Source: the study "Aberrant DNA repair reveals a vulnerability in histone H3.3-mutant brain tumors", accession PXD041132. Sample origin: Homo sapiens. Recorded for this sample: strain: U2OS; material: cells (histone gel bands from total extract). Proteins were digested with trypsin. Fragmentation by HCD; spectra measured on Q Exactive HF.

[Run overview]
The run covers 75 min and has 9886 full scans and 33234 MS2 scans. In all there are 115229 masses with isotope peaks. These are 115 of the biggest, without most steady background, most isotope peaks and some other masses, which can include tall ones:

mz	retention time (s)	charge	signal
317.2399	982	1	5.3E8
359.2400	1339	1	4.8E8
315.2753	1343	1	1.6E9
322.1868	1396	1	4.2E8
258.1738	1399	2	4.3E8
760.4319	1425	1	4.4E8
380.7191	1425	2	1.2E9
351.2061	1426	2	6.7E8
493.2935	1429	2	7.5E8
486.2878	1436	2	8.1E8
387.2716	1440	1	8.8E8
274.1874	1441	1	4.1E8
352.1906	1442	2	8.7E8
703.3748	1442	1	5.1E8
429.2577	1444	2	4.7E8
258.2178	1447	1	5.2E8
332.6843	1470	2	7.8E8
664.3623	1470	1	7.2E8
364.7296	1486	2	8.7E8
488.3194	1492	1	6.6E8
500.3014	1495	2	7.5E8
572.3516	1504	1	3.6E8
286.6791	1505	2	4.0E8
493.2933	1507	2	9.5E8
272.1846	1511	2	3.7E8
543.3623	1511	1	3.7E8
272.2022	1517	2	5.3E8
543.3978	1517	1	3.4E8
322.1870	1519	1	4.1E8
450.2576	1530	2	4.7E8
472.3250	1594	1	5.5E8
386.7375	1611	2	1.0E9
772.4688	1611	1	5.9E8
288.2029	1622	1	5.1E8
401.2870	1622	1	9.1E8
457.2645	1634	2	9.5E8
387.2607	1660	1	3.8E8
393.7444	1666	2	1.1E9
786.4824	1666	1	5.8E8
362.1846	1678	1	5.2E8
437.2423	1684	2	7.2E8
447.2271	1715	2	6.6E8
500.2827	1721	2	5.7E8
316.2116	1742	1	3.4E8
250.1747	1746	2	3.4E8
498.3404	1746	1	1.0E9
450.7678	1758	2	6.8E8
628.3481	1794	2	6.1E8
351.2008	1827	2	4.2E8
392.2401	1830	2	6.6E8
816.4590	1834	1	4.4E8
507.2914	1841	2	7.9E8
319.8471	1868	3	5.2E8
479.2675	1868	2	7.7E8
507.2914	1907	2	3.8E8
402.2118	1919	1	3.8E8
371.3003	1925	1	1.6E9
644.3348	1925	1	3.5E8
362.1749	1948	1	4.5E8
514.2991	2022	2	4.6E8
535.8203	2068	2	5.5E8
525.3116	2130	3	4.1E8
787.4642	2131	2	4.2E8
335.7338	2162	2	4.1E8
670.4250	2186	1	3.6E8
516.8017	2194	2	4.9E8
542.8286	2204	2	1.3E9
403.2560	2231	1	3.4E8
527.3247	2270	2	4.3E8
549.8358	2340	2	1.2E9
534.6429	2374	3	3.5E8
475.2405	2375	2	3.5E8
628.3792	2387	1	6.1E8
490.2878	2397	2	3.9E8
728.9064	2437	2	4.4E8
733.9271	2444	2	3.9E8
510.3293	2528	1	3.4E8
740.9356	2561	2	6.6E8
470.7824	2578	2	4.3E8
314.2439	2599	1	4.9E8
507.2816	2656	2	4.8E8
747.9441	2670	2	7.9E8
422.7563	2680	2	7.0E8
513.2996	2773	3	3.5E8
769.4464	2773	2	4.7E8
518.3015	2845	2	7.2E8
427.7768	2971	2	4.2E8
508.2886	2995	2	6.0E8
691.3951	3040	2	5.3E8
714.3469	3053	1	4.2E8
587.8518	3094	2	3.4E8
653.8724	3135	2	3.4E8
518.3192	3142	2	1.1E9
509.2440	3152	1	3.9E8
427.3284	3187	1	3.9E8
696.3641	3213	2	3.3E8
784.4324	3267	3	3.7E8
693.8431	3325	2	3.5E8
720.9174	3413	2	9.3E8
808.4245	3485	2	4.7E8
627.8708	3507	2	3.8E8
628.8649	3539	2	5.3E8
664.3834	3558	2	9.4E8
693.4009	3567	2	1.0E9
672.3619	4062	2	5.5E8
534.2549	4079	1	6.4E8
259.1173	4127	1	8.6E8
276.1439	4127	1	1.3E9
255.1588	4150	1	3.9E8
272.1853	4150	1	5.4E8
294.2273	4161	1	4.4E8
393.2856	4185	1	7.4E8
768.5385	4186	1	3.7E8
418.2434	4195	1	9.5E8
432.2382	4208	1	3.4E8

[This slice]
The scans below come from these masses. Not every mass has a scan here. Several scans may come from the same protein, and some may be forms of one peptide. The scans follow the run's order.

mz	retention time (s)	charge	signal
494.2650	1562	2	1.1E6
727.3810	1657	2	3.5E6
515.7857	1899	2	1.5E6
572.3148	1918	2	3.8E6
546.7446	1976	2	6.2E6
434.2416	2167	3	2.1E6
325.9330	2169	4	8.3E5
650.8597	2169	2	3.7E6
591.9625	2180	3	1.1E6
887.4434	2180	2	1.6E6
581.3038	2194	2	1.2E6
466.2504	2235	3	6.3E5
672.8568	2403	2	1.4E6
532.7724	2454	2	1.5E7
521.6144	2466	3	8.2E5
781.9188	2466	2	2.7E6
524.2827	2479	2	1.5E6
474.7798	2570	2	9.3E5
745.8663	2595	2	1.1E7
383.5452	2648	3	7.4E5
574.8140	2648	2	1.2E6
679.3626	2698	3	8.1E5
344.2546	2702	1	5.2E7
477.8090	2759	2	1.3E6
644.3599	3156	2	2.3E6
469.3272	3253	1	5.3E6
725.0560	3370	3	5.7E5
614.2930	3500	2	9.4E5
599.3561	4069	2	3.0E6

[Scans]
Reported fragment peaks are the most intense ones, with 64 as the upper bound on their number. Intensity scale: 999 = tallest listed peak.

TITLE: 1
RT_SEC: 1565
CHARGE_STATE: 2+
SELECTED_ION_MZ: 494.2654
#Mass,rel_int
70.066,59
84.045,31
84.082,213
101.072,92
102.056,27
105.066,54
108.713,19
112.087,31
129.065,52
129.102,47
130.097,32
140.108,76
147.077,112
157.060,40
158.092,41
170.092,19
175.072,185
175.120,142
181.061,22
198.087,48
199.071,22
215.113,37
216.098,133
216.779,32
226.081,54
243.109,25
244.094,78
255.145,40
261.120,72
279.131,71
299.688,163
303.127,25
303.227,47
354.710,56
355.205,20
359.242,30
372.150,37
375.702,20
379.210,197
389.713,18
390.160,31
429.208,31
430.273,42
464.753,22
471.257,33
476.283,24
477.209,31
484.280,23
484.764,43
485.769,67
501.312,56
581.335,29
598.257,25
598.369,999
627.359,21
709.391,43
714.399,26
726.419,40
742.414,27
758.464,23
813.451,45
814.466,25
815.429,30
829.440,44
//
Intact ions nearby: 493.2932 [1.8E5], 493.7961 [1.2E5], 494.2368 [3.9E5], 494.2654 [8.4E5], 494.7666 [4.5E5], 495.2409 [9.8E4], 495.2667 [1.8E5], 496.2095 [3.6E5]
Suggested sequence: SSSQPAAK[Propionyl]R
Conf.: probable
Fragment matches: {"y1": 175.120, "y2": 359.242, "y3": 430.273, "y4": 501.312, "y5": 598.369, "y5(2+)": 299.688, "y6": 726.419, "y7": 813.451, "b2": 175.072, "b4": 390.160, "y1-NH3": 158.092, "y4-NH3": 484.280, "y5-NH3": 581.335, "y6-NH3": 709.391, "y6-NH3(2+)": 355.205, "b2-H2O": 157.060, "b3-H2O": 244.094, "b4-H2O": 372.150, "a2": 147.077, "int SQ-H2O": 198.087, "int SQ": 216.098, "imm. P": 70.066, "imm. Q-NH3": 84.045, "imm. Q": 101.072, "imm. R-NH3": 112.087}

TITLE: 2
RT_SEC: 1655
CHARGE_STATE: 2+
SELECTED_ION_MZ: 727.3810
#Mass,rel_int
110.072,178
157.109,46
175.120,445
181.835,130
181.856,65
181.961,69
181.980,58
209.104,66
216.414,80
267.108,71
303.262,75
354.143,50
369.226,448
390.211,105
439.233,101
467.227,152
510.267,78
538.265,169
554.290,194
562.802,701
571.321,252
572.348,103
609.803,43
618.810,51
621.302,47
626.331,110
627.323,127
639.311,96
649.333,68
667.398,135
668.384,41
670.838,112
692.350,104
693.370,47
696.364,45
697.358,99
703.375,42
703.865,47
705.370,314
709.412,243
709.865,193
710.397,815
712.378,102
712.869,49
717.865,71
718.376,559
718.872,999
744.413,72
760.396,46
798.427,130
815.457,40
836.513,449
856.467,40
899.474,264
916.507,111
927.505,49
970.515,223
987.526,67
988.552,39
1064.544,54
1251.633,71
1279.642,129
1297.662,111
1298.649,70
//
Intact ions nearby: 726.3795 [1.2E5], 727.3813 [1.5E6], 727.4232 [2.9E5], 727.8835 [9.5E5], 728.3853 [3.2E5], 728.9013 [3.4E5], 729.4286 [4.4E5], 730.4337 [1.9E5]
Suggested sequence: LSEHATAPTRGSAR
Conf.: confident
Fragment matches: {"y1": 175.120, "y4": 390.211, "y7": 744.413, "y8": 815.457, "y9": 916.507, "y11(2+)": 562.802, "y12(2+)": 627.323, "y13(2+)": 670.838, "b4": 467.227, "b5": 538.265, "b6": 639.311, "b10": 1064.544, "b13": 1279.642, "y1-H2O": 157.109, "y8-NH3": 798.427, "y9-NH3": 899.474, "y10-NH3": 970.515, "y11-NH3(2+)": 554.290, "y12-NH3(2+)": 618.810, "b6-H2O": 621.302, "a4": 439.233, "a5": 510.267, "precursor-H2O(2+)": 718.376, "precursor-NH3(2+)": 718.872, "int HA": 209.104, "int EH": 267.108, "int SEH": 354.143, "imm. H": 110.072}

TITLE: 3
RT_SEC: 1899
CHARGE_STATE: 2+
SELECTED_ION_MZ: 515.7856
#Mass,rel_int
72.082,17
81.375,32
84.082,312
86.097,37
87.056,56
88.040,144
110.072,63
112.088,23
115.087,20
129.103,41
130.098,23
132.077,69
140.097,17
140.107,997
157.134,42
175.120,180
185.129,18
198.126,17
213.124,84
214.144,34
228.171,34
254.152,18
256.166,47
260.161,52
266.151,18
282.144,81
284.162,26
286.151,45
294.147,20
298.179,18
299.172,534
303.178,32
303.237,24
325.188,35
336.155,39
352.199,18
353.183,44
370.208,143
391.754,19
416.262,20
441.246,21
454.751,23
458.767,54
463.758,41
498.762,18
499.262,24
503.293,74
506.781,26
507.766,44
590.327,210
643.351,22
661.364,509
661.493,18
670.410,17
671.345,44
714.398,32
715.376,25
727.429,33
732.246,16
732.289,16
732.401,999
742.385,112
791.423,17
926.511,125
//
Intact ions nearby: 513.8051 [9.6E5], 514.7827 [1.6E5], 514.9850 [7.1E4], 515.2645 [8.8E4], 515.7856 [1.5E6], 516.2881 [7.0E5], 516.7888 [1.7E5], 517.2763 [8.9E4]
Suggested sequence: NK[Propionyl]AASSIQR
Conf.: probable
Fragment matches: {"y1": 175.120, "y2": 303.178, "y3": 416.262, "y4": 503.293, "y5": 590.327, "y6": 661.364, "y7": 732.401, "y8(2+)": 458.767, "b2": 299.172, "b3": 370.208, "b4": 441.246, "y2-NH3": 286.151, "y6-H2O": 643.351, "y7-NH3": 715.376, "b2-NH3": 282.144, "b3-H2O": 352.199, "b3-NH3": 353.183, "a1": 87.056, "precursor-H2O(2+)": 506.781, "int K[Propionyl]A-CO": 228.171, "int K[Propionyl]A": 256.166, "imm. L/I": 86.097, "imm. R-NH3": 112.088}

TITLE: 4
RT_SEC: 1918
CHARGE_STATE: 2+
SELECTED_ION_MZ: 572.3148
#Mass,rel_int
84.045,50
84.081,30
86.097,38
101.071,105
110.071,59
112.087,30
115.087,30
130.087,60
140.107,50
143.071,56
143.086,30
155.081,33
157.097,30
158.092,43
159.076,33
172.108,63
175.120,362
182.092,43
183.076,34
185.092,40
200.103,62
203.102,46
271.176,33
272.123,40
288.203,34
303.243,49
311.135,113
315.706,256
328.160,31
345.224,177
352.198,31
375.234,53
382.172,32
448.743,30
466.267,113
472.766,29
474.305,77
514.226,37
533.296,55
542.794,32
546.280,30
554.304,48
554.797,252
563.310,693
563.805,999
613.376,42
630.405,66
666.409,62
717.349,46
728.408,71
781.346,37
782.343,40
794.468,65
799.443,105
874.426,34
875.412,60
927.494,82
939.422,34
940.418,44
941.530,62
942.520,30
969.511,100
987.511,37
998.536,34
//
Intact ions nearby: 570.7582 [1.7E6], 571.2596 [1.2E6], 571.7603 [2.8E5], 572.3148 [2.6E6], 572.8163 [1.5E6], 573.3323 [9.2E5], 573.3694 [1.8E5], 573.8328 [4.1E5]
Suggested sequence: QAQADRVSLR
Conf.: confident
Fragment matches: {"y1": 175.120, "y2": 288.203, "y3": 375.234, "y4": 474.305, "y5": 630.405, "y5(2+)": 315.706, "y8(2+)": 472.766, "b2": 200.103, "b3": 328.160, "b5": 514.226, "b9": 969.511, "y1-NH3": 158.092, "y2-NH3": 271.176, "y5-NH3": 613.376, "y6-NH3": 728.408, "y7-NH3": 799.443, "y8-NH3": 927.494, "y9-NH3": 998.536, "b2-H2O": 182.092, "b2-NH3": 183.076, "b3-NH3": 311.135, "b4-NH3": 382.172, "a1": 101.071, "a2": 172.108, "precursor-H2O(2+)": 563.310, "precursor-NH3(2+)": 563.805, "imm. Q-NH3": 84.045, "imm. L/I": 86.097, "imm. R-NH3": 112.087}

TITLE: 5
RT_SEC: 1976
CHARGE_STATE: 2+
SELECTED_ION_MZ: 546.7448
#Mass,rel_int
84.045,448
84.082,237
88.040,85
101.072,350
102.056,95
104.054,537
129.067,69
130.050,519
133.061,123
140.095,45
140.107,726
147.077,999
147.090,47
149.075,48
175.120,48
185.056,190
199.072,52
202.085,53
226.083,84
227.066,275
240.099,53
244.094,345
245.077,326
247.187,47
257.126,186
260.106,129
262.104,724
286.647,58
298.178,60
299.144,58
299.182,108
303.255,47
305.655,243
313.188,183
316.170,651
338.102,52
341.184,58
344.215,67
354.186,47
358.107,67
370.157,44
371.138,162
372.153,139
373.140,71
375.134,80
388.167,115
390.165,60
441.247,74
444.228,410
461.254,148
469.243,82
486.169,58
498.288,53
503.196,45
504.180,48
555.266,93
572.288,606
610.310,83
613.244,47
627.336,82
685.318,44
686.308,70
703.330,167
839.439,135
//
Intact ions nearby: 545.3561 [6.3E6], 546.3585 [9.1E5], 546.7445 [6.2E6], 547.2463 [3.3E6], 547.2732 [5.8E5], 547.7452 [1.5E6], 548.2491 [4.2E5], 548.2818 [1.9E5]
Suggested sequence: MK[Propionyl]QQMQDQ
Conf.: probable
Fragment matches: {"y1": 147.077, "y2": 262.104, "y3": 390.165, "b2": 316.170, "b3": 444.228, "b4": 572.288, "b4(2+)": 286.647, "b5": 703.330, "y1-H2O": 129.067, "y1-NH3": 130.050, "y2-H2O": 244.094, "y2-NH3": 245.077, "y3-H2O": 372.153, "y3-NH3": 373.140, "y4-H2O": 503.196, "y4-NH3": 504.180, "b2-NH3": 299.144, "b4-NH3": 555.266, "b5-H2O": 685.318, "b5-NH3": 686.308, "int QQ": 257.126, "int QM": 260.106, "int K[Propionyl]Q": 313.188, "int MQD": 375.134, "int QQM": 388.167, "int K[Propionyl]QQ": 441.247, "imm. Q-NH3": 84.045, "imm. D": 88.040, "imm. Q": 101.072, "imm. M": 104.054}

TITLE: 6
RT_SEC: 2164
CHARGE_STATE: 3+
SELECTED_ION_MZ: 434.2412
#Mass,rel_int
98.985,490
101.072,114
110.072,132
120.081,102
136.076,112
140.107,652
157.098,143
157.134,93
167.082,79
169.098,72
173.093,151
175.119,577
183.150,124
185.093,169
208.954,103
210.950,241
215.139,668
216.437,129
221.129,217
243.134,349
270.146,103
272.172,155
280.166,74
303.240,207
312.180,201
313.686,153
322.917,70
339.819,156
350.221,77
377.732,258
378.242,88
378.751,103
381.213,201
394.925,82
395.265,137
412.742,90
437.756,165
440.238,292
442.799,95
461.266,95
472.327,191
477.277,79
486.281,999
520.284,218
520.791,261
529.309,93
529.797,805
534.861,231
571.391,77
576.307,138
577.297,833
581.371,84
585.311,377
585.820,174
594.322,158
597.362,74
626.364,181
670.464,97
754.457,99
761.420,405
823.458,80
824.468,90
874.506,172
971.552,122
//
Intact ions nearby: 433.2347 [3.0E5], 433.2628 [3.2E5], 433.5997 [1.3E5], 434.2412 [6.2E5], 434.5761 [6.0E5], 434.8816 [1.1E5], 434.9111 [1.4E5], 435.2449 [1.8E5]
Suggested sequence: IESPLK[Propionyl]HQHR
Conf.: probable
Fragment matches: {"y1": 175.119, "y2": 312.180, "y3": 440.238, "y4": 577.297, "y5": 761.420, "y5(2+)": 381.213, "y6": 874.506, "y6(2+)": 437.756, "y7": 971.552, "y7(2+)": 486.281, "y8(2+)": 529.797, "y9(2+)": 594.322, "b2": 243.134, "y8-H2O(2+)": 520.791, "y9-H2O(2+)": 585.311, "a2": 215.139, "int SP-CO": 157.098, "int SP-H2O": 167.082, "int SP": 185.093, "int PLK[Propionyl]": 395.265, "imm. Q": 101.072, "imm. H": 110.072}

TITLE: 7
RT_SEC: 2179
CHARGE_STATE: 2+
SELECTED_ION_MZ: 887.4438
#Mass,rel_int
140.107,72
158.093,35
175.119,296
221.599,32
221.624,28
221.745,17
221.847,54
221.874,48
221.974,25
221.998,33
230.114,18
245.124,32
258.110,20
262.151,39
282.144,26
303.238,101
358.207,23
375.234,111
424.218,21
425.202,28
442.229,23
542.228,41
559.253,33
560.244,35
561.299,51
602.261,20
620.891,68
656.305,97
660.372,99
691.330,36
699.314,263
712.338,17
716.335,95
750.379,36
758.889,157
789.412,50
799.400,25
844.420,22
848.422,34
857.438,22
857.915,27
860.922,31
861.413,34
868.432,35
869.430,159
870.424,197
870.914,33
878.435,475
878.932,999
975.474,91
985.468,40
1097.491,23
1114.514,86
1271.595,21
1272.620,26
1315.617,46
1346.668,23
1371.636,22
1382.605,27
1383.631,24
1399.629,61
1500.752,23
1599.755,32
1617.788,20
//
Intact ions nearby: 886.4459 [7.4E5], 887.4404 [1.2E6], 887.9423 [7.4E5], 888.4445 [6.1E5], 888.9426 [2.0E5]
Suggested sequence: QEK[Propionyl]GGSRGEEVGELSR
Conf.: probable
Fragment matches: {"y1": 175.119, "y2": 262.151, "y3": 375.234, "y5": 561.299, "y6": 660.372, "y7": 789.412, "y9": 975.474, "y14(2+)": 758.889, "b2": 258.110, "b3": 442.229, "b7": 799.400, "b9": 985.468, "b10": 1114.514, "b13": 1399.629, "b15": 1599.755, "y1-NH3": 158.093, "y2-NH3": 245.124, "y3-NH3": 358.207, "y13-NH3": 1315.617, "y14-NH3(2+)": 750.379, "b3-H2O": 424.218, "b3-NH3": 425.202, "b10-NH3": 1097.491, "b13-NH3": 1382.605, "b13-H2O(2+)": 691.330, "a2": 230.114, "precursor-H2O(2+)": 878.435, "precursor-NH3(2+)": 878.932}

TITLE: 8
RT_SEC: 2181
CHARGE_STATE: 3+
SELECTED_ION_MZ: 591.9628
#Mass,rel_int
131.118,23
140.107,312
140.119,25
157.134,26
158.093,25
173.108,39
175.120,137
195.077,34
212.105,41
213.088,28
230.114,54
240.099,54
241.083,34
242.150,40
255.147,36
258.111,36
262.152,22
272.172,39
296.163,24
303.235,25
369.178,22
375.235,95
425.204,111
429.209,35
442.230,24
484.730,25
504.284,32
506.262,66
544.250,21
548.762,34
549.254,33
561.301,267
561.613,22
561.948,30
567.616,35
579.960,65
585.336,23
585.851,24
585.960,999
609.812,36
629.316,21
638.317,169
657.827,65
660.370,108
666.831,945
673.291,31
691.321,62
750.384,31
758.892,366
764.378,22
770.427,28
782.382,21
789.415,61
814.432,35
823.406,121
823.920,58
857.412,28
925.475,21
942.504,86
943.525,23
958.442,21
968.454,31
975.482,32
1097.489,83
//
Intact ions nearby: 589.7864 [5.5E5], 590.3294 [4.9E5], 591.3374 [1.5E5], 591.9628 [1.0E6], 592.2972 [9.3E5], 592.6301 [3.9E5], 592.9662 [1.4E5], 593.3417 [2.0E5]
The same neutral mass as scan 7, at another charge and at about the same time. The peaks in common include scan 7's y1, y2, y3, y5, y6, y7, y9 and y14(2+).
Suggested sequence: QEK[Propionyl]GGSRGEEVGELSR
Conf.: probable
Fragment matches: {"y1": 175.120, "y2": 262.152, "y3": 375.235, "y4": 504.284, "y5": 561.301, "y6": 660.370, "y7": 789.415, "y9": 975.482, "y11(2+)": 609.812, "y12(2+)": 638.317, "y13(2+)": 666.831, "y14(2+)": 758.892, "y14(3+)": 506.262, "y15(2+)": 823.406, "b2": 258.111, "b3": 442.230, "y1-NH3": 158.093, "y9-NH3": 958.442, "y12-H2O(2+)": 629.316, "y13-H2O(2+)": 657.827, "y14-NH3(2+)": 750.384, "b2-H2O": 240.099, "b2-NH3": 241.083, "b3-NH3": 425.204, "b7-NH3": 782.382, "b9-NH3": 968.454, "b9-NH3(2+)": 484.730, "b10-NH3": 1097.489, "b10-H2O(2+)": 548.762, "b10-NH3(2+)": 549.254, "b13-H2O(2+)": 691.321, "a2": 230.114, "precursor-H2O(3+)": 585.960, "int K[Propionyl]G": 242.150}

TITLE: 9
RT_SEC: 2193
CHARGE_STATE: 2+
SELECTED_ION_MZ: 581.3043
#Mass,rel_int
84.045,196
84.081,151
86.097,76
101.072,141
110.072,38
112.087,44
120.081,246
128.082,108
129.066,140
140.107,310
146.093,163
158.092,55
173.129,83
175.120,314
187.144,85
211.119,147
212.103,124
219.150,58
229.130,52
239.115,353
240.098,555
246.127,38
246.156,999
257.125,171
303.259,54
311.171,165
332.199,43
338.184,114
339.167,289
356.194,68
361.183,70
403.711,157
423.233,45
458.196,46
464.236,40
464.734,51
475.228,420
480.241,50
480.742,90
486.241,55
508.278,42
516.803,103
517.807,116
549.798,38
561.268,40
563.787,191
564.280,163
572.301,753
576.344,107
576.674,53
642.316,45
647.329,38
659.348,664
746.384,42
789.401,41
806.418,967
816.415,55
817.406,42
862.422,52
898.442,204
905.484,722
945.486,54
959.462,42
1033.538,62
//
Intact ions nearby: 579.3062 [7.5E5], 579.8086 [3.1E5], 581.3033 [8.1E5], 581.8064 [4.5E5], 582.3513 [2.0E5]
Suggested sequence: QQVFK[Propionyl]NDAR
Conf.: probable
Fragment matches: {"y1": 175.120, "y2": 246.156, "y3": 361.183, "y4": 475.228, "y5": 659.348, "y6": 806.418, "y6(2+)": 403.711, "y7": 905.484, "y8": 1033.538, "b2": 257.125, "b3": 356.194, "y1-NH3": 158.092, "y4-NH3": 458.196, "y5-NH3": 642.316, "b2-H2O": 239.115, "b2-NH3": 240.098, "b3-H2O": 338.184, "b3-NH3": 339.167, "b4-NH3": 486.241, "b7-H2O": 898.442, "a1": 101.072, "a2": 229.130, "precursor-H2O(2+)": 572.301, "int FK[Propionyl]": 332.199, "int FK[Propionyl]ND": 561.268, "imm. Q-NH3": 84.045, "imm. R-NH3": 112.087, "imm. F": 120.081}

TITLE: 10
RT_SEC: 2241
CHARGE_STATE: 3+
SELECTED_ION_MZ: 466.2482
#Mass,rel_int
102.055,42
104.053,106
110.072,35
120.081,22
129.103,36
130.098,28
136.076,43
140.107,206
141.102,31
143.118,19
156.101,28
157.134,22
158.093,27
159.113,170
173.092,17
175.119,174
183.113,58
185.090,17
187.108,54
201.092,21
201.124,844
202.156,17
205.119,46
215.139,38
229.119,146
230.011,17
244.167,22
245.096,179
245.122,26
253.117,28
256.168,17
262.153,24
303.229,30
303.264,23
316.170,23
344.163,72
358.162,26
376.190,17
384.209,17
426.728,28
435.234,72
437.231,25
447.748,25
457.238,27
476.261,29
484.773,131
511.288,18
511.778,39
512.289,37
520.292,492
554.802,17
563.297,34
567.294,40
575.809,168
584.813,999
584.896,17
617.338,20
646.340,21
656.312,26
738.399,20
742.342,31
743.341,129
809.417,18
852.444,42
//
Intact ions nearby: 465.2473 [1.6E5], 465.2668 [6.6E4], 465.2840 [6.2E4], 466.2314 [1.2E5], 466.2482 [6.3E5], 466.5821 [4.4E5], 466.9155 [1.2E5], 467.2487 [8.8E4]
Suggested sequence: DLEAVNSRLHSR
Conf.: confident
Fragment matches: {"y1": 175.119, "y2": 262.153, "y4": 512.289, "y7(2+)": 435.234, "y8(2+)": 484.773, "y9(2+)": 520.292, "y10(2+)": 584.813, "b2": 229.119, "b3": 358.162, "y1-NH3": 158.093, "y2-NH3": 245.122, "y6-NH3": 738.399, "y7-NH3": 852.444, "y7-NH3(2+)": 426.728, "y8-NH3(2+)": 476.261, "y9-H2O(2+)": 511.288, "y9-NH3(2+)": 511.778, "y10-H2O(2+)": 575.809, "a2": 201.124, "imm. E": 102.055, "imm. H": 110.072}

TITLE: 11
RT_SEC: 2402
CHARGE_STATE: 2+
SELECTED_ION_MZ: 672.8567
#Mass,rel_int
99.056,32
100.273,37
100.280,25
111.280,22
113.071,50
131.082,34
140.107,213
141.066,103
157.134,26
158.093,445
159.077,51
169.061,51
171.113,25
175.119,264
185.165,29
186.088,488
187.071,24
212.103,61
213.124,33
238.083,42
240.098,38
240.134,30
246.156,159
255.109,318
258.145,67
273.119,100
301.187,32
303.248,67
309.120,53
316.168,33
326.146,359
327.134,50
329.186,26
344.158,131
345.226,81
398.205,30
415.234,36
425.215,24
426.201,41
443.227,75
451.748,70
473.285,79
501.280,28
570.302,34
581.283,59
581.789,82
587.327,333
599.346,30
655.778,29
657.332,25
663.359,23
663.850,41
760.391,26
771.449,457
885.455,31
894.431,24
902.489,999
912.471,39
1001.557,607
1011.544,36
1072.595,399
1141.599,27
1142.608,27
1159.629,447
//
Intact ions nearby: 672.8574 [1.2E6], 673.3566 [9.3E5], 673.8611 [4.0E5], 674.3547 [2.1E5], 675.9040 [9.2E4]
Suggested sequence: NASAVMK[Propionyl]NQVAR
Conf.: probable
Fragment matches: {"y1": 175.119, "y2": 246.156, "y3": 345.226, "y4": 473.285, "y5": 587.327, "y6": 771.449, "y7": 902.489, "y7(2+)": 451.748, "y8": 1001.557, "y8(2+)": 501.280, "y9": 1072.595, "y10": 1159.629, "b2": 186.088, "b3": 273.119, "b4": 344.158, "b5": 443.227, "y5-NH3": 570.302, "y7-NH3": 885.455, "y10-NH3": 1142.608, "b2-NH3": 169.061, "b3-H2O": 255.109, "b4-H2O": 326.146, "b4-NH3": 327.134, "b5-H2O": 425.215, "b5-NH3": 426.201, "a2": 158.093, "a5": 415.234, "precursor-H2O(2+)": 663.850, "int AS-CO": 131.082, "int AS-H2O": 141.066, "int AS": 159.077, "int AV": 171.113, "int SAV-H2O": 240.134, "int SAV": 258.145, "int MK[Propionyl]": 316.168}

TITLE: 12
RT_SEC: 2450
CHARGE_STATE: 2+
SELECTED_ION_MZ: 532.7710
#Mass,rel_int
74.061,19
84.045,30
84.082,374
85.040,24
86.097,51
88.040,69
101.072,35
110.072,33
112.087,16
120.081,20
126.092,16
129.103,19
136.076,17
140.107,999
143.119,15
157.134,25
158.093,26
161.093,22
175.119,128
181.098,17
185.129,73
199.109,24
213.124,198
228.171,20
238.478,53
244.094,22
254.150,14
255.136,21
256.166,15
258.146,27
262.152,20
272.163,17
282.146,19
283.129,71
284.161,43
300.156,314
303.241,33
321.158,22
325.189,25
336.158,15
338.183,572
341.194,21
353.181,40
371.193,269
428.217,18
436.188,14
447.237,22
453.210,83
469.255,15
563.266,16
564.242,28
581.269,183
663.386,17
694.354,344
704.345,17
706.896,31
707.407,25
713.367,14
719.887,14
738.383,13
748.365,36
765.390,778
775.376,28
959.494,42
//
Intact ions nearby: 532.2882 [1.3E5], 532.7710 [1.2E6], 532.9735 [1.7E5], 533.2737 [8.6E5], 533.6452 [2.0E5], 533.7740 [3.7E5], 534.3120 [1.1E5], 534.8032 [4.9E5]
Suggested sequence: DK[Propionyl]ALQDYR
Conf.: probable
Fragment matches: {"y1": 175.119, "y2": 338.183, "y3": 453.210, "y4": 581.269, "y5": 694.354, "y6": 765.390, "b2": 300.156, "b3": 371.193, "y1-NH3": 158.093, "y2-NH3": 321.158, "y3-NH3": 436.188, "y4-NH3": 564.242, "y6-NH3": 748.365, "b2-H2O": 282.146, "b2-NH3": 283.129, "b3-H2O": 353.181, "a1": 88.040, "a2": 272.163, "int AL-CO": 157.134, "int AL": 185.129, "int K[Propionyl]A-CO": 228.171, "int QD": 244.094, "int K[Propionyl]A": 256.166, "int ALQD": 428.217, "imm. Q-NH3": 84.045, "imm. L/I": 86.097, "imm. Q": 101.072, "imm. R-NH3": 112.087, "imm. Y": 136.076}

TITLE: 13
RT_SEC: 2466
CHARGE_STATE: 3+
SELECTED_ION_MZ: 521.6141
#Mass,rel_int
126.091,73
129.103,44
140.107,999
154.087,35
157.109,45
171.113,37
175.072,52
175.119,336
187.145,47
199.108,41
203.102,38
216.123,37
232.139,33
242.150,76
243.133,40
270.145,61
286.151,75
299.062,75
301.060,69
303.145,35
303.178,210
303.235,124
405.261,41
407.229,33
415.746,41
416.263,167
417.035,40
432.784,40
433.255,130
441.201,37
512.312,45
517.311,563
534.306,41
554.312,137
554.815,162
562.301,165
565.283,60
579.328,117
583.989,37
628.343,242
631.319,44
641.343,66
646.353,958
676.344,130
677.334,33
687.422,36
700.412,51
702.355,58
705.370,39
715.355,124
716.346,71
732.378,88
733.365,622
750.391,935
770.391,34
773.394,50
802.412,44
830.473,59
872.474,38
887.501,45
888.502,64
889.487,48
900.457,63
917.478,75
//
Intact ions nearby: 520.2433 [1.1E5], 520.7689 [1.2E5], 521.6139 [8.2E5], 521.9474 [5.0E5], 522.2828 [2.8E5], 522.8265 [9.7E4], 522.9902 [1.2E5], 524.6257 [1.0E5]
Suggested sequence: RYLENGK[Propionyl]ETLQR
Conf.: probable
Fragment matches: {"y1": 175.119, "y2": 303.178, "y3": 416.263, "y4": 517.311, "y5": 646.353, "y6": 830.473, "y6(2+)": 415.746, "y7": 887.501, "b3": 433.255, "b4": 562.301, "b5": 676.344, "b6": 733.365, "b7": 917.478, "y1-H2O": 157.109, "y2-NH3": 286.151, "y5-H2O": 628.343, "y6-NH3(2+)": 407.229, "b2-NH3": 303.145, "b6-H2O": 715.355, "b6-NH3": 716.346, "b7-NH3": 900.457, "b9-H2O(2+)": 565.283, "a3": 405.261, "a4": 534.306, "a6": 705.370, "a7": 889.487, "int GK[Propionyl]": 242.150, "int LE": 243.133}

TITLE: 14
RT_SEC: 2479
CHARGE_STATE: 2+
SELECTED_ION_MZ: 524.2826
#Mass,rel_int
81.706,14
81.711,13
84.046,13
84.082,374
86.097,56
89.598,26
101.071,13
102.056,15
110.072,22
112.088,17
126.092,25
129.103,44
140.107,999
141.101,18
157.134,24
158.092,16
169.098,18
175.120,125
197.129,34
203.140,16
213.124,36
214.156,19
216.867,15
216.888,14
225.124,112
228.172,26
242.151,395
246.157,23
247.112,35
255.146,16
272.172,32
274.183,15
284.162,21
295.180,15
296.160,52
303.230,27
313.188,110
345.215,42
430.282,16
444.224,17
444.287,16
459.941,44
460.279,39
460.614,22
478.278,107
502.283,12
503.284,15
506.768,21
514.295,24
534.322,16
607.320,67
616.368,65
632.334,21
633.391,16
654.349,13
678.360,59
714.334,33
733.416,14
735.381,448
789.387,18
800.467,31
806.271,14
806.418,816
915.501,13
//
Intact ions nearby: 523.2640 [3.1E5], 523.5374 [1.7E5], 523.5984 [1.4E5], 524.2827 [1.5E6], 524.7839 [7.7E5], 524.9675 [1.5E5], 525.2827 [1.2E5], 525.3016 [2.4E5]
Suggested sequence: GK[Propionyl]AGAEGFVR
Conf.: probable
Fragment matches: {"y1": 175.120, "y4": 478.278, "y5": 607.320, "y6": 678.360, "y7": 735.381, "y8": 806.418, "b2": 242.151, "b3": 313.188, "y1-NH3": 158.092, "y8-NH3": 789.387, "b2-NH3": 225.124, "b3-H2O": 295.180, "b3-NH3": 296.160, "a2": 214.156, "imm. E-H2O": 84.046, "imm. E": 102.056, "imm. R-NH3": 112.088}

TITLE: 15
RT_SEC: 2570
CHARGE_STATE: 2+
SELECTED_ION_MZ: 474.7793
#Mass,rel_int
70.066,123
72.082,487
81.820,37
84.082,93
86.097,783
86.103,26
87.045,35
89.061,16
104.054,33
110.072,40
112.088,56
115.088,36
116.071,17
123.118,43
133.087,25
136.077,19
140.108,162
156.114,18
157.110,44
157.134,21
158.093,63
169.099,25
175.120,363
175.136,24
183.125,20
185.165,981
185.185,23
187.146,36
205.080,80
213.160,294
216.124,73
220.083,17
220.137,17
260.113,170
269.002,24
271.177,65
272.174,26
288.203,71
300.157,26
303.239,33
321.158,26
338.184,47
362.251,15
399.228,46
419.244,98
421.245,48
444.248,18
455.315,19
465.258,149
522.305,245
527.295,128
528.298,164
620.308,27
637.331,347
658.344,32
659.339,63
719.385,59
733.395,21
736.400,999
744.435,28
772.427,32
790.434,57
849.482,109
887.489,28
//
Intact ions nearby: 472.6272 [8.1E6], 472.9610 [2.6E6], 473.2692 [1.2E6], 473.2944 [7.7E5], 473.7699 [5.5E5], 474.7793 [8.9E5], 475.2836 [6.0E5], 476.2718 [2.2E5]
Suggested sequence: VIVDK[Propionyl]YR
Conf.: probable
Fragment matches: {"y1": 175.120, "y2": 338.184, "y3": 522.305, "y4": 637.331, "y5": 736.400, "y6": 849.482, "b2": 213.160, "y1-H2O": 157.110, "y1-NH3": 158.093, "y2-NH3": 321.158, "y4-NH3": 620.308, "a2": 185.165, "int DK[Propionyl]": 300.157, "int VDK[Propionyl]": 399.228, "imm. V": 72.082, "imm. L/I": 86.097, "imm. R-NH3": 112.088, "imm. Y": 136.077}

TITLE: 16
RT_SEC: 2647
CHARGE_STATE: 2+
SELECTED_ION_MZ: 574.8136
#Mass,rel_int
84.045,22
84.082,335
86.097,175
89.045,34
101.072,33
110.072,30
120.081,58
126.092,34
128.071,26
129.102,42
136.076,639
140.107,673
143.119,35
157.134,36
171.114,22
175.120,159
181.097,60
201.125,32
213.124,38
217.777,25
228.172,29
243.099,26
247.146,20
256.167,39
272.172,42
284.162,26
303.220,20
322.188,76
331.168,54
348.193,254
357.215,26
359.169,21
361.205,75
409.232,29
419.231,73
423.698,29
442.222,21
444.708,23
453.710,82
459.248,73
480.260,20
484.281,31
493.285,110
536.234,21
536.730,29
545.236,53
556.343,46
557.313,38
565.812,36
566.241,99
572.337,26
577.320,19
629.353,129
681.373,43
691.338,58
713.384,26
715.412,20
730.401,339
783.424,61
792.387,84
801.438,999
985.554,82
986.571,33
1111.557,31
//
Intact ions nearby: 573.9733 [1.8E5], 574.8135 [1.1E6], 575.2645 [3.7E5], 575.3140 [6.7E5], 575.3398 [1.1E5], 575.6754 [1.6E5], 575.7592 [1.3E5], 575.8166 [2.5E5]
Suggested sequence: YK[Propionyl]ATGLHFR
Conf.: probable
Fragment matches: {"y1": 175.120, "y2": 322.188, "y3": 459.248, "y4": 572.337, "y5": 629.353, "y6": 730.401, "y7": 801.438, "y8": 985.554, "y8(2+)": 493.285, "b2": 348.193, "b3": 419.231, "y3-NH3": 442.222, "y7-H2O": 783.424, "y8-H2O(2+)": 484.281, "b2-NH3": 331.168, "precursor-H2O(2+)": 565.812, "int GL-CO": 143.119, "int GL": 171.114, "int K[Propionyl]A-CO": 228.172, "int K[Propionyl]A": 256.167, "int K[Propionyl]AT": 357.215, "imm. L/I": 86.097, "imm. H": 110.072, "imm. F": 120.081, "imm. Y": 136.076}

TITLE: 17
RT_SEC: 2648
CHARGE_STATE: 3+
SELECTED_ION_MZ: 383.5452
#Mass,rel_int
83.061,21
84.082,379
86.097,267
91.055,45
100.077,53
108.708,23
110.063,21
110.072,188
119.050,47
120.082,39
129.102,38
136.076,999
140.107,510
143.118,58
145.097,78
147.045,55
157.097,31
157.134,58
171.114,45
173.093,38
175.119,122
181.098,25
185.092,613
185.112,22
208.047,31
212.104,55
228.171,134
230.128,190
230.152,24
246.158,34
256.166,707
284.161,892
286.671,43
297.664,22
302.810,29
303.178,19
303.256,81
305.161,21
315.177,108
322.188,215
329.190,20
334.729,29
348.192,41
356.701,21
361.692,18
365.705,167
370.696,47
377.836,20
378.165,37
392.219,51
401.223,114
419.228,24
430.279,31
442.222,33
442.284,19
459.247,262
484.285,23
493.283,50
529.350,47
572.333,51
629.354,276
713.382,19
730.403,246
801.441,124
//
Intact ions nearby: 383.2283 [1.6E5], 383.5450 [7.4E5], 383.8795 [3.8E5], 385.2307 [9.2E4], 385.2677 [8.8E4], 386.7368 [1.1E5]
The same neutral mass as scan 16, in a different charge state and at about the same time. Shared peaks include scan 16's y1, y2, y3, y4, y5, y6, y7 and y8(2+).
Suggested sequence: YK[Propionyl]ATGLHFR
Conf.: probable
Fragment matches: {"y1": 175.119, "y2": 322.188, "y3": 459.247, "y3(2+)": 230.128, "y4": 572.333, "y4(2+)": 286.671, "y5": 629.354, "y5(2+)": 315.177, "y6": 730.403, "y6(2+)": 365.705, "y7": 801.441, "y7(2+)": 401.223, "y8(2+)": 493.283, "y8(3+)": 329.190, "b2": 348.192, "b3": 419.228, "y2-NH3": 305.161, "y3-NH3": 442.222, "y6-NH3": 713.382, "y6-H2O(2+)": 356.701, "y7-H2O(2+)": 392.219, "int GL-CO": 143.118, "int AT-CO": 145.097, "int GL": 171.114, "int AT": 173.093, "int K[Propionyl]A-CO": 228.171, "int K[Propionyl]A": 256.166, "imm. L/I": 86.097, "imm. H": 110.072, "imm. F": 120.082, "imm. Y": 136.076}

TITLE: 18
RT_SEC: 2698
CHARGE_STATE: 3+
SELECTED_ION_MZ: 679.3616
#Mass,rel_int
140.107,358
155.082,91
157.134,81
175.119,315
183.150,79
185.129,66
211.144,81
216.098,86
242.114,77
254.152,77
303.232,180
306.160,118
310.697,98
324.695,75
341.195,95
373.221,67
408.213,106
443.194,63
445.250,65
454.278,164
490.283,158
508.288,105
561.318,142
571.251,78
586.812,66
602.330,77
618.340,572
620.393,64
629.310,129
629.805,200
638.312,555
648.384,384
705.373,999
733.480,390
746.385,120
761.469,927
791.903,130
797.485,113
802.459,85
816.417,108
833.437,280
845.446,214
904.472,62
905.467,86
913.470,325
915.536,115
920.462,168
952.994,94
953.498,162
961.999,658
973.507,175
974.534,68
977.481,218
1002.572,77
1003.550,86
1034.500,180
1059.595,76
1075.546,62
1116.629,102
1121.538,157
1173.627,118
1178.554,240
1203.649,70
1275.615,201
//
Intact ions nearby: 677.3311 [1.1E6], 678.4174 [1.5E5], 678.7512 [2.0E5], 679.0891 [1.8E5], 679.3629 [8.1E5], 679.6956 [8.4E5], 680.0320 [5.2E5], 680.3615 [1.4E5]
Suggested sequence: LPSRPPLPGSGGSQSGAK[Propionyl]MR
Conf.: probable
Fragment matches: {"y1": 175.119, "y2": 306.160, "y3": 490.283, "y4": 561.318, "y5": 618.340, "y6": 705.373, "y7": 833.437, "y8": 920.462, "y9": 977.481, "y10": 1034.500, "y11": 1121.538, "y12": 1178.554, "y13": 1275.615, "y13(2+)": 638.312, "y16(2+)": 791.903, "y18(2+)": 913.470, "y19(2+)": 961.999, "b2": 211.144, "b4": 454.278, "b6": 648.384, "b6(2+)": 324.695, "b7": 761.469, "b9": 915.536, "b10": 1002.572, "b11": 1059.595, "b12": 1116.629, "b13": 1203.649, "b13(2+)": 602.330, "y7-H2O(2+)": 408.213, "y13-H2O(2+)": 629.310, "y18-H2O(2+)": 904.472, "y19-H2O(2+)": 952.994, "a2": 183.150, "a6": 620.393, "int PG": 155.082, "int SQ": 216.098, "int PGS": 242.114, "int PSR": 341.195, "y19-H2O(2+)+i": 953.498}

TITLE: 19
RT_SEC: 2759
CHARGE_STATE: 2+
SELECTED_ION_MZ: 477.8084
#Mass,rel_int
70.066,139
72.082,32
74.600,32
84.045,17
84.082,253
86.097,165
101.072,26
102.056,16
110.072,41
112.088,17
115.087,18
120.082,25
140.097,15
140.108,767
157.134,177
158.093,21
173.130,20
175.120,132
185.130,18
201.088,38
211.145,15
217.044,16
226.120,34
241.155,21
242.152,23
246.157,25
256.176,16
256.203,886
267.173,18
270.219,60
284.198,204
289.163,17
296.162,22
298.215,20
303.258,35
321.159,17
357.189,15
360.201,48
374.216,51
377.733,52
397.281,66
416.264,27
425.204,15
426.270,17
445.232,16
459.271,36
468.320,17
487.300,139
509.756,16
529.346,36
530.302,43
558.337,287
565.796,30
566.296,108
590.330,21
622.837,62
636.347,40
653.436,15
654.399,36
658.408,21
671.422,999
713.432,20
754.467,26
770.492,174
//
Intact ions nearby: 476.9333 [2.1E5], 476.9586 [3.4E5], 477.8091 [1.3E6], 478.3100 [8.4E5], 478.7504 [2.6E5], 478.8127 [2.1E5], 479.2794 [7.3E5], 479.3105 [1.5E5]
Suggested sequence: K[Propionyl]VLALQAR
Conf.: probable
Other possibilities: [Propionyl]-KVLALQAR (unlikely)
Positional isomers that this scan does not fully resolve.
Fragment matches, taking the likeliest candidate: {"y1": 175.120, "y2": 246.157, "y3": 374.216, "y4": 487.300, "y5": 558.337, "y6": 671.422, "y7": 770.492, "b2": 284.198, "b3": 397.281, "b4": 468.320, "y1-NH3": 158.093, "y3-NH3": 357.189, "y6-NH3": 654.399, "b2-NH3": 267.173, "a1": 157.134, "a2": 256.203, "int LA": 185.130, "int LQ": 242.152, "int LAL": 298.215, "int LALQ": 426.270, "imm. V": 72.082, "imm. Q-NH3": 84.045, "imm. L/I": 86.097, "imm. Q": 101.072, "imm. R-NH3": 112.088}

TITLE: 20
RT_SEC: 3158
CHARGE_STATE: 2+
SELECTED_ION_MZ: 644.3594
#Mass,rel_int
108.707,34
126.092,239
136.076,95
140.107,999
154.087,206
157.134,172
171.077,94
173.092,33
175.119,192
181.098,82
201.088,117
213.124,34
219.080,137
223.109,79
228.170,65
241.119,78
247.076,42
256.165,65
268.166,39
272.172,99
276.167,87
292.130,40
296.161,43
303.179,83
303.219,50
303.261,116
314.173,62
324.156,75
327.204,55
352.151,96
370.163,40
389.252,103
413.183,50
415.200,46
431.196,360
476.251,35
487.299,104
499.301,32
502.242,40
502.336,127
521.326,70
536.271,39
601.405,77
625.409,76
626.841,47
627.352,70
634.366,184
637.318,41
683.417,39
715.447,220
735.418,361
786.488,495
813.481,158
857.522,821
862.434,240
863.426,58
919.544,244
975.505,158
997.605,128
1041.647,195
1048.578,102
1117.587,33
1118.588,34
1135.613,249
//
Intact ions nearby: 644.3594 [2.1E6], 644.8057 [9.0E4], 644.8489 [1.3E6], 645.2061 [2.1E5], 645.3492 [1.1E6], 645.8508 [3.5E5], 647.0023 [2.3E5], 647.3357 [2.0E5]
Suggested sequence: DMK[Propionyl]AANVLITR
Conf.: probable
Fragment matches: {"y1": 175.119, "y2": 276.167, "y3": 389.252, "y4": 502.336, "y5": 601.405, "y6": 715.447, "y7": 786.488, "y8": 857.522, "y9": 1041.647, "y9(2+)": 521.326, "b2": 247.076, "b3": 431.196, "b3-H2O": 413.183, "a2": 219.080, "int K[Propionyl]AA": 327.204}

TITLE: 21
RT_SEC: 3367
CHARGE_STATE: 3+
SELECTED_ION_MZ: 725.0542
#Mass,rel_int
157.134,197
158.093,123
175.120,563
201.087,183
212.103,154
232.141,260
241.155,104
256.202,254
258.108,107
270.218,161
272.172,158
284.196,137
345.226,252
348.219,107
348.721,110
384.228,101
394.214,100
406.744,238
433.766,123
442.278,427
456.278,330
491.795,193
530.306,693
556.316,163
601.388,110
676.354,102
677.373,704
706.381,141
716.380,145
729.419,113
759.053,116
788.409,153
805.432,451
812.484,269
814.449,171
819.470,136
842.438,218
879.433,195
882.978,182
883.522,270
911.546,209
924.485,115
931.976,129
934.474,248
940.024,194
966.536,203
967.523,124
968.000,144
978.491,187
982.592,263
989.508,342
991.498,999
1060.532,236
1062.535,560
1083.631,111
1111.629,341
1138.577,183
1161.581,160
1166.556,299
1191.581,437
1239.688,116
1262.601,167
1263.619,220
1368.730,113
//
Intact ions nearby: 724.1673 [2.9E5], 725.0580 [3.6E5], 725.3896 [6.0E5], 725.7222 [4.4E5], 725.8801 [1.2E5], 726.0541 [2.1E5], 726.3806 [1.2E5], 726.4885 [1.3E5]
Suggested sequence: FLRK[Propionyl]PNVAEAGEQFGQLGR
Conf.: probable
Fragment matches: {"y1": 175.120, "y2": 232.141, "y3": 345.226, "y5": 530.306, "y6": 677.373, "y7": 805.432, "y8": 934.474, "y9": 991.498, "y10": 1062.535, "y11": 1191.581, "b4": 601.388, "b6": 812.484, "b6(2+)": 406.744, "b7": 911.546, "b7(2+)": 456.278, "b8": 982.592, "b8(2+)": 491.795, "b9": 1111.629, "b9(2+)": 556.316, "b11": 1239.688, "b12": 1368.730, "y1-NH3": 158.093, "y7-NH3": 788.409, "b12-NH3(2+)": 676.354, "b15-NH3(2+)": 842.438, "a9": 1083.631, "int AE": 201.087, "int PN": 212.103, "int EQ": 258.108}

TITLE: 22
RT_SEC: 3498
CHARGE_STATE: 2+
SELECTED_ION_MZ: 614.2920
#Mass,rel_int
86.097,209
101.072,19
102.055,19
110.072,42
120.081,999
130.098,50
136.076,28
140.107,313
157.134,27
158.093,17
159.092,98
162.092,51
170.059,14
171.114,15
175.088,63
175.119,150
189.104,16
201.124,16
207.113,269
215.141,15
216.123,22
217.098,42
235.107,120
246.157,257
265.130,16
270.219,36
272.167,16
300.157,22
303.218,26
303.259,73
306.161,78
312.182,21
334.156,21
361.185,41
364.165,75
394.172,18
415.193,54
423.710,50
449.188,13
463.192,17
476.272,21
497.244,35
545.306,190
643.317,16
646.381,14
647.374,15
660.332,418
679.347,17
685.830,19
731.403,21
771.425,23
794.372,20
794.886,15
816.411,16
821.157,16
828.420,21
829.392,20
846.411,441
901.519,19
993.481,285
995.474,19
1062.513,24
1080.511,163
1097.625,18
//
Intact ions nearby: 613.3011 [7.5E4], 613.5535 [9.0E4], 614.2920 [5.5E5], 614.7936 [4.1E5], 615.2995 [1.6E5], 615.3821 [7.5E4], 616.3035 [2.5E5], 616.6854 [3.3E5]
Suggested sequence: FSFWDK[Propionyl]DAR
Conf.: probable
Fragment matches: {"y1": 175.119, "y2": 246.157, "y3": 361.185, "y4": 545.306, "y5": 660.332, "y6": 846.411, "y6(2+)": 423.710, "y7": 993.481, "y7(2+)": 497.244, "y8": 1080.511, "b2": 235.107, "y1-NH3": 158.093, "y6-NH3": 829.392, "y6-NH3(2+)": 415.193, "b2-H2O": 217.098, "b3-H2O": 364.165, "a2": 207.113, "int DK[Propionyl]": 300.157, "int FW-CO": 306.161, "int FW": 334.156, "imm. F": 120.081, "imm. W": 159.092}

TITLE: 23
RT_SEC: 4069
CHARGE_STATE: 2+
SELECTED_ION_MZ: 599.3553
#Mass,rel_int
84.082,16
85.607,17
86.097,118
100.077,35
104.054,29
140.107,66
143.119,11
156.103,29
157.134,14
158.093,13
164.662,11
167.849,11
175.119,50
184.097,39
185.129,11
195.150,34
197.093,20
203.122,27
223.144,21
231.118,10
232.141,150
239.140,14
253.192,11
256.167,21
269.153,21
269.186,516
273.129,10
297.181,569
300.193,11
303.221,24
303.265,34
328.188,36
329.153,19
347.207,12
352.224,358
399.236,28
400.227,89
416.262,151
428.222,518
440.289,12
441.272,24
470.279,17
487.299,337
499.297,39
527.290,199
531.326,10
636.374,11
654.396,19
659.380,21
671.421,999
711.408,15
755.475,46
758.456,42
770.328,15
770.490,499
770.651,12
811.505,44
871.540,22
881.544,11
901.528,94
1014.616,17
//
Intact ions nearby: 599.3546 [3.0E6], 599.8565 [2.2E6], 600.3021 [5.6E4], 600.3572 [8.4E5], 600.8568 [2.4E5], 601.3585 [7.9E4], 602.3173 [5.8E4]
Suggested sequence: NK[Propionyl]EVK[Propionyl]QALR
Conf.: likely
Other possibilities: NK[Propionyl]EVK[Propionyl]AQLR (unlikely)
The peaks leave doubt about the order of one residue pair.
Fragment matches, taking the likeliest candidate: {"y1": 175.119, "y4": 487.299, "y5": 671.421, "y6": 770.490, "b4": 527.290, "b5": 711.408, "y1-NH3": 158.093, "y4-NH3": 470.279, "y5-NH3": 654.396, "int AL-CO": 157.134, "int AL": 185.129, "imm. L/I": 86.097}

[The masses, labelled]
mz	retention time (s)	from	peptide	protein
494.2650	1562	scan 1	SSSQPAAK[Propionyl]R	MTA2
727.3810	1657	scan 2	LSEHATAPTRGSAR	DUT
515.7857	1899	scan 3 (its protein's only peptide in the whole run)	NK[Propionyl]AASSIQR	ALG10 (or a close relative) (rests on one peptide)
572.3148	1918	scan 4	QAQADRVSLR	HLA-C
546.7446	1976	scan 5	MK[Propionyl]QQMQDQ	SEPTIN5
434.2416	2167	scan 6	IESPLK[Propionyl]HQHR	RAE1
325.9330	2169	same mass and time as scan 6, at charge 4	IESPLK[Propionyl]HQHR	RAE1
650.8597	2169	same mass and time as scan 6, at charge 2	IESPLK[Propionyl]HQHR	RAE1
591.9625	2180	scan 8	QEK[Propionyl]GGSRGEEVGELSR	CNP
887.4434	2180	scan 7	QEK[Propionyl]GGSRGEEVGELSR	CNP
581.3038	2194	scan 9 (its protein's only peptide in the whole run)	QQVFK[Propionyl]NDAR	LYRM7 (rests on one peptide)
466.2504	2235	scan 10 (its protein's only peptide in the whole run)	DLEAVNSRLHSR	CCDC167 (rests on one peptide)
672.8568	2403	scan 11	NASAVMK[Propionyl]NQVAR	RUNX2 (or a close relative)
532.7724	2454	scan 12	DK[Propionyl]ALQDYR	PSMC6
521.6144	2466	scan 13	RYLENGK[Propionyl]ETLQR	HLA-C (or a close relative)
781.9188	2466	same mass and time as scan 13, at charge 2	RYLENGK[Propionyl]ETLQR	HLA-C (or a close relative)
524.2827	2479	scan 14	GK[Propionyl]AGAEGFVR	HTATIP2
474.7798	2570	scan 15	VIVDK[Propionyl]YR	CNP
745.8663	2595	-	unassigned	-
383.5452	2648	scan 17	YK[Propionyl]ATGLHFR	IQGAP1
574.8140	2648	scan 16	YK[Propionyl]ATGLHFR	IQGAP1
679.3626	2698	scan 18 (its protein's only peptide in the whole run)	LPSRPPLPGSGGSQSGAK[Propionyl]MR	PPME1 (rests on one peptide)
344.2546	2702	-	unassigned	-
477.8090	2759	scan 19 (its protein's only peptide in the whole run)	K[Propionyl]VLALQAR (site uncertain)	SRPK1 (rests on one peptide)
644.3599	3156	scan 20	DMK[Propionyl]AANVLITR	CDK9
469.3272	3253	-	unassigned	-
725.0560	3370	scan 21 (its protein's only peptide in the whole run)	FLRK[Propionyl]PNVAEAGEQFGQLGR	F8A1 (rests on one peptide)
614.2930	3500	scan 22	FSFWDK[Propionyl]DAR	RAE1
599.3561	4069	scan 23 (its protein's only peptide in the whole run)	NK[Propionyl]EVK[Propionyl]QALR (uncertain)	OR9H1, if the peptide is right (rests on one peptide)

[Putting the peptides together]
- Scans 4 and 13: 2 peptides of HLA class I histocompatibility antigen, C alpha chain (HLA-C, P10321). These scans cover residues 94-103 and 194-205 of its 366 residues. 1 of the peptides could also come from a close relative.
- Scans 6 and 22: 2 peptides of mRNA export factor RAE1 (RAE1, P78406). These scans cover residues 207-216 and 297-305 of its 368 residues.
- Scans 7, 8 and 15: 2 peptides of 2',3'-cyclic-nucleotide 3'-phosphodiesterase (CNP, P09543). These scans cover residues 69-75 and 354-369 of its 421 residues.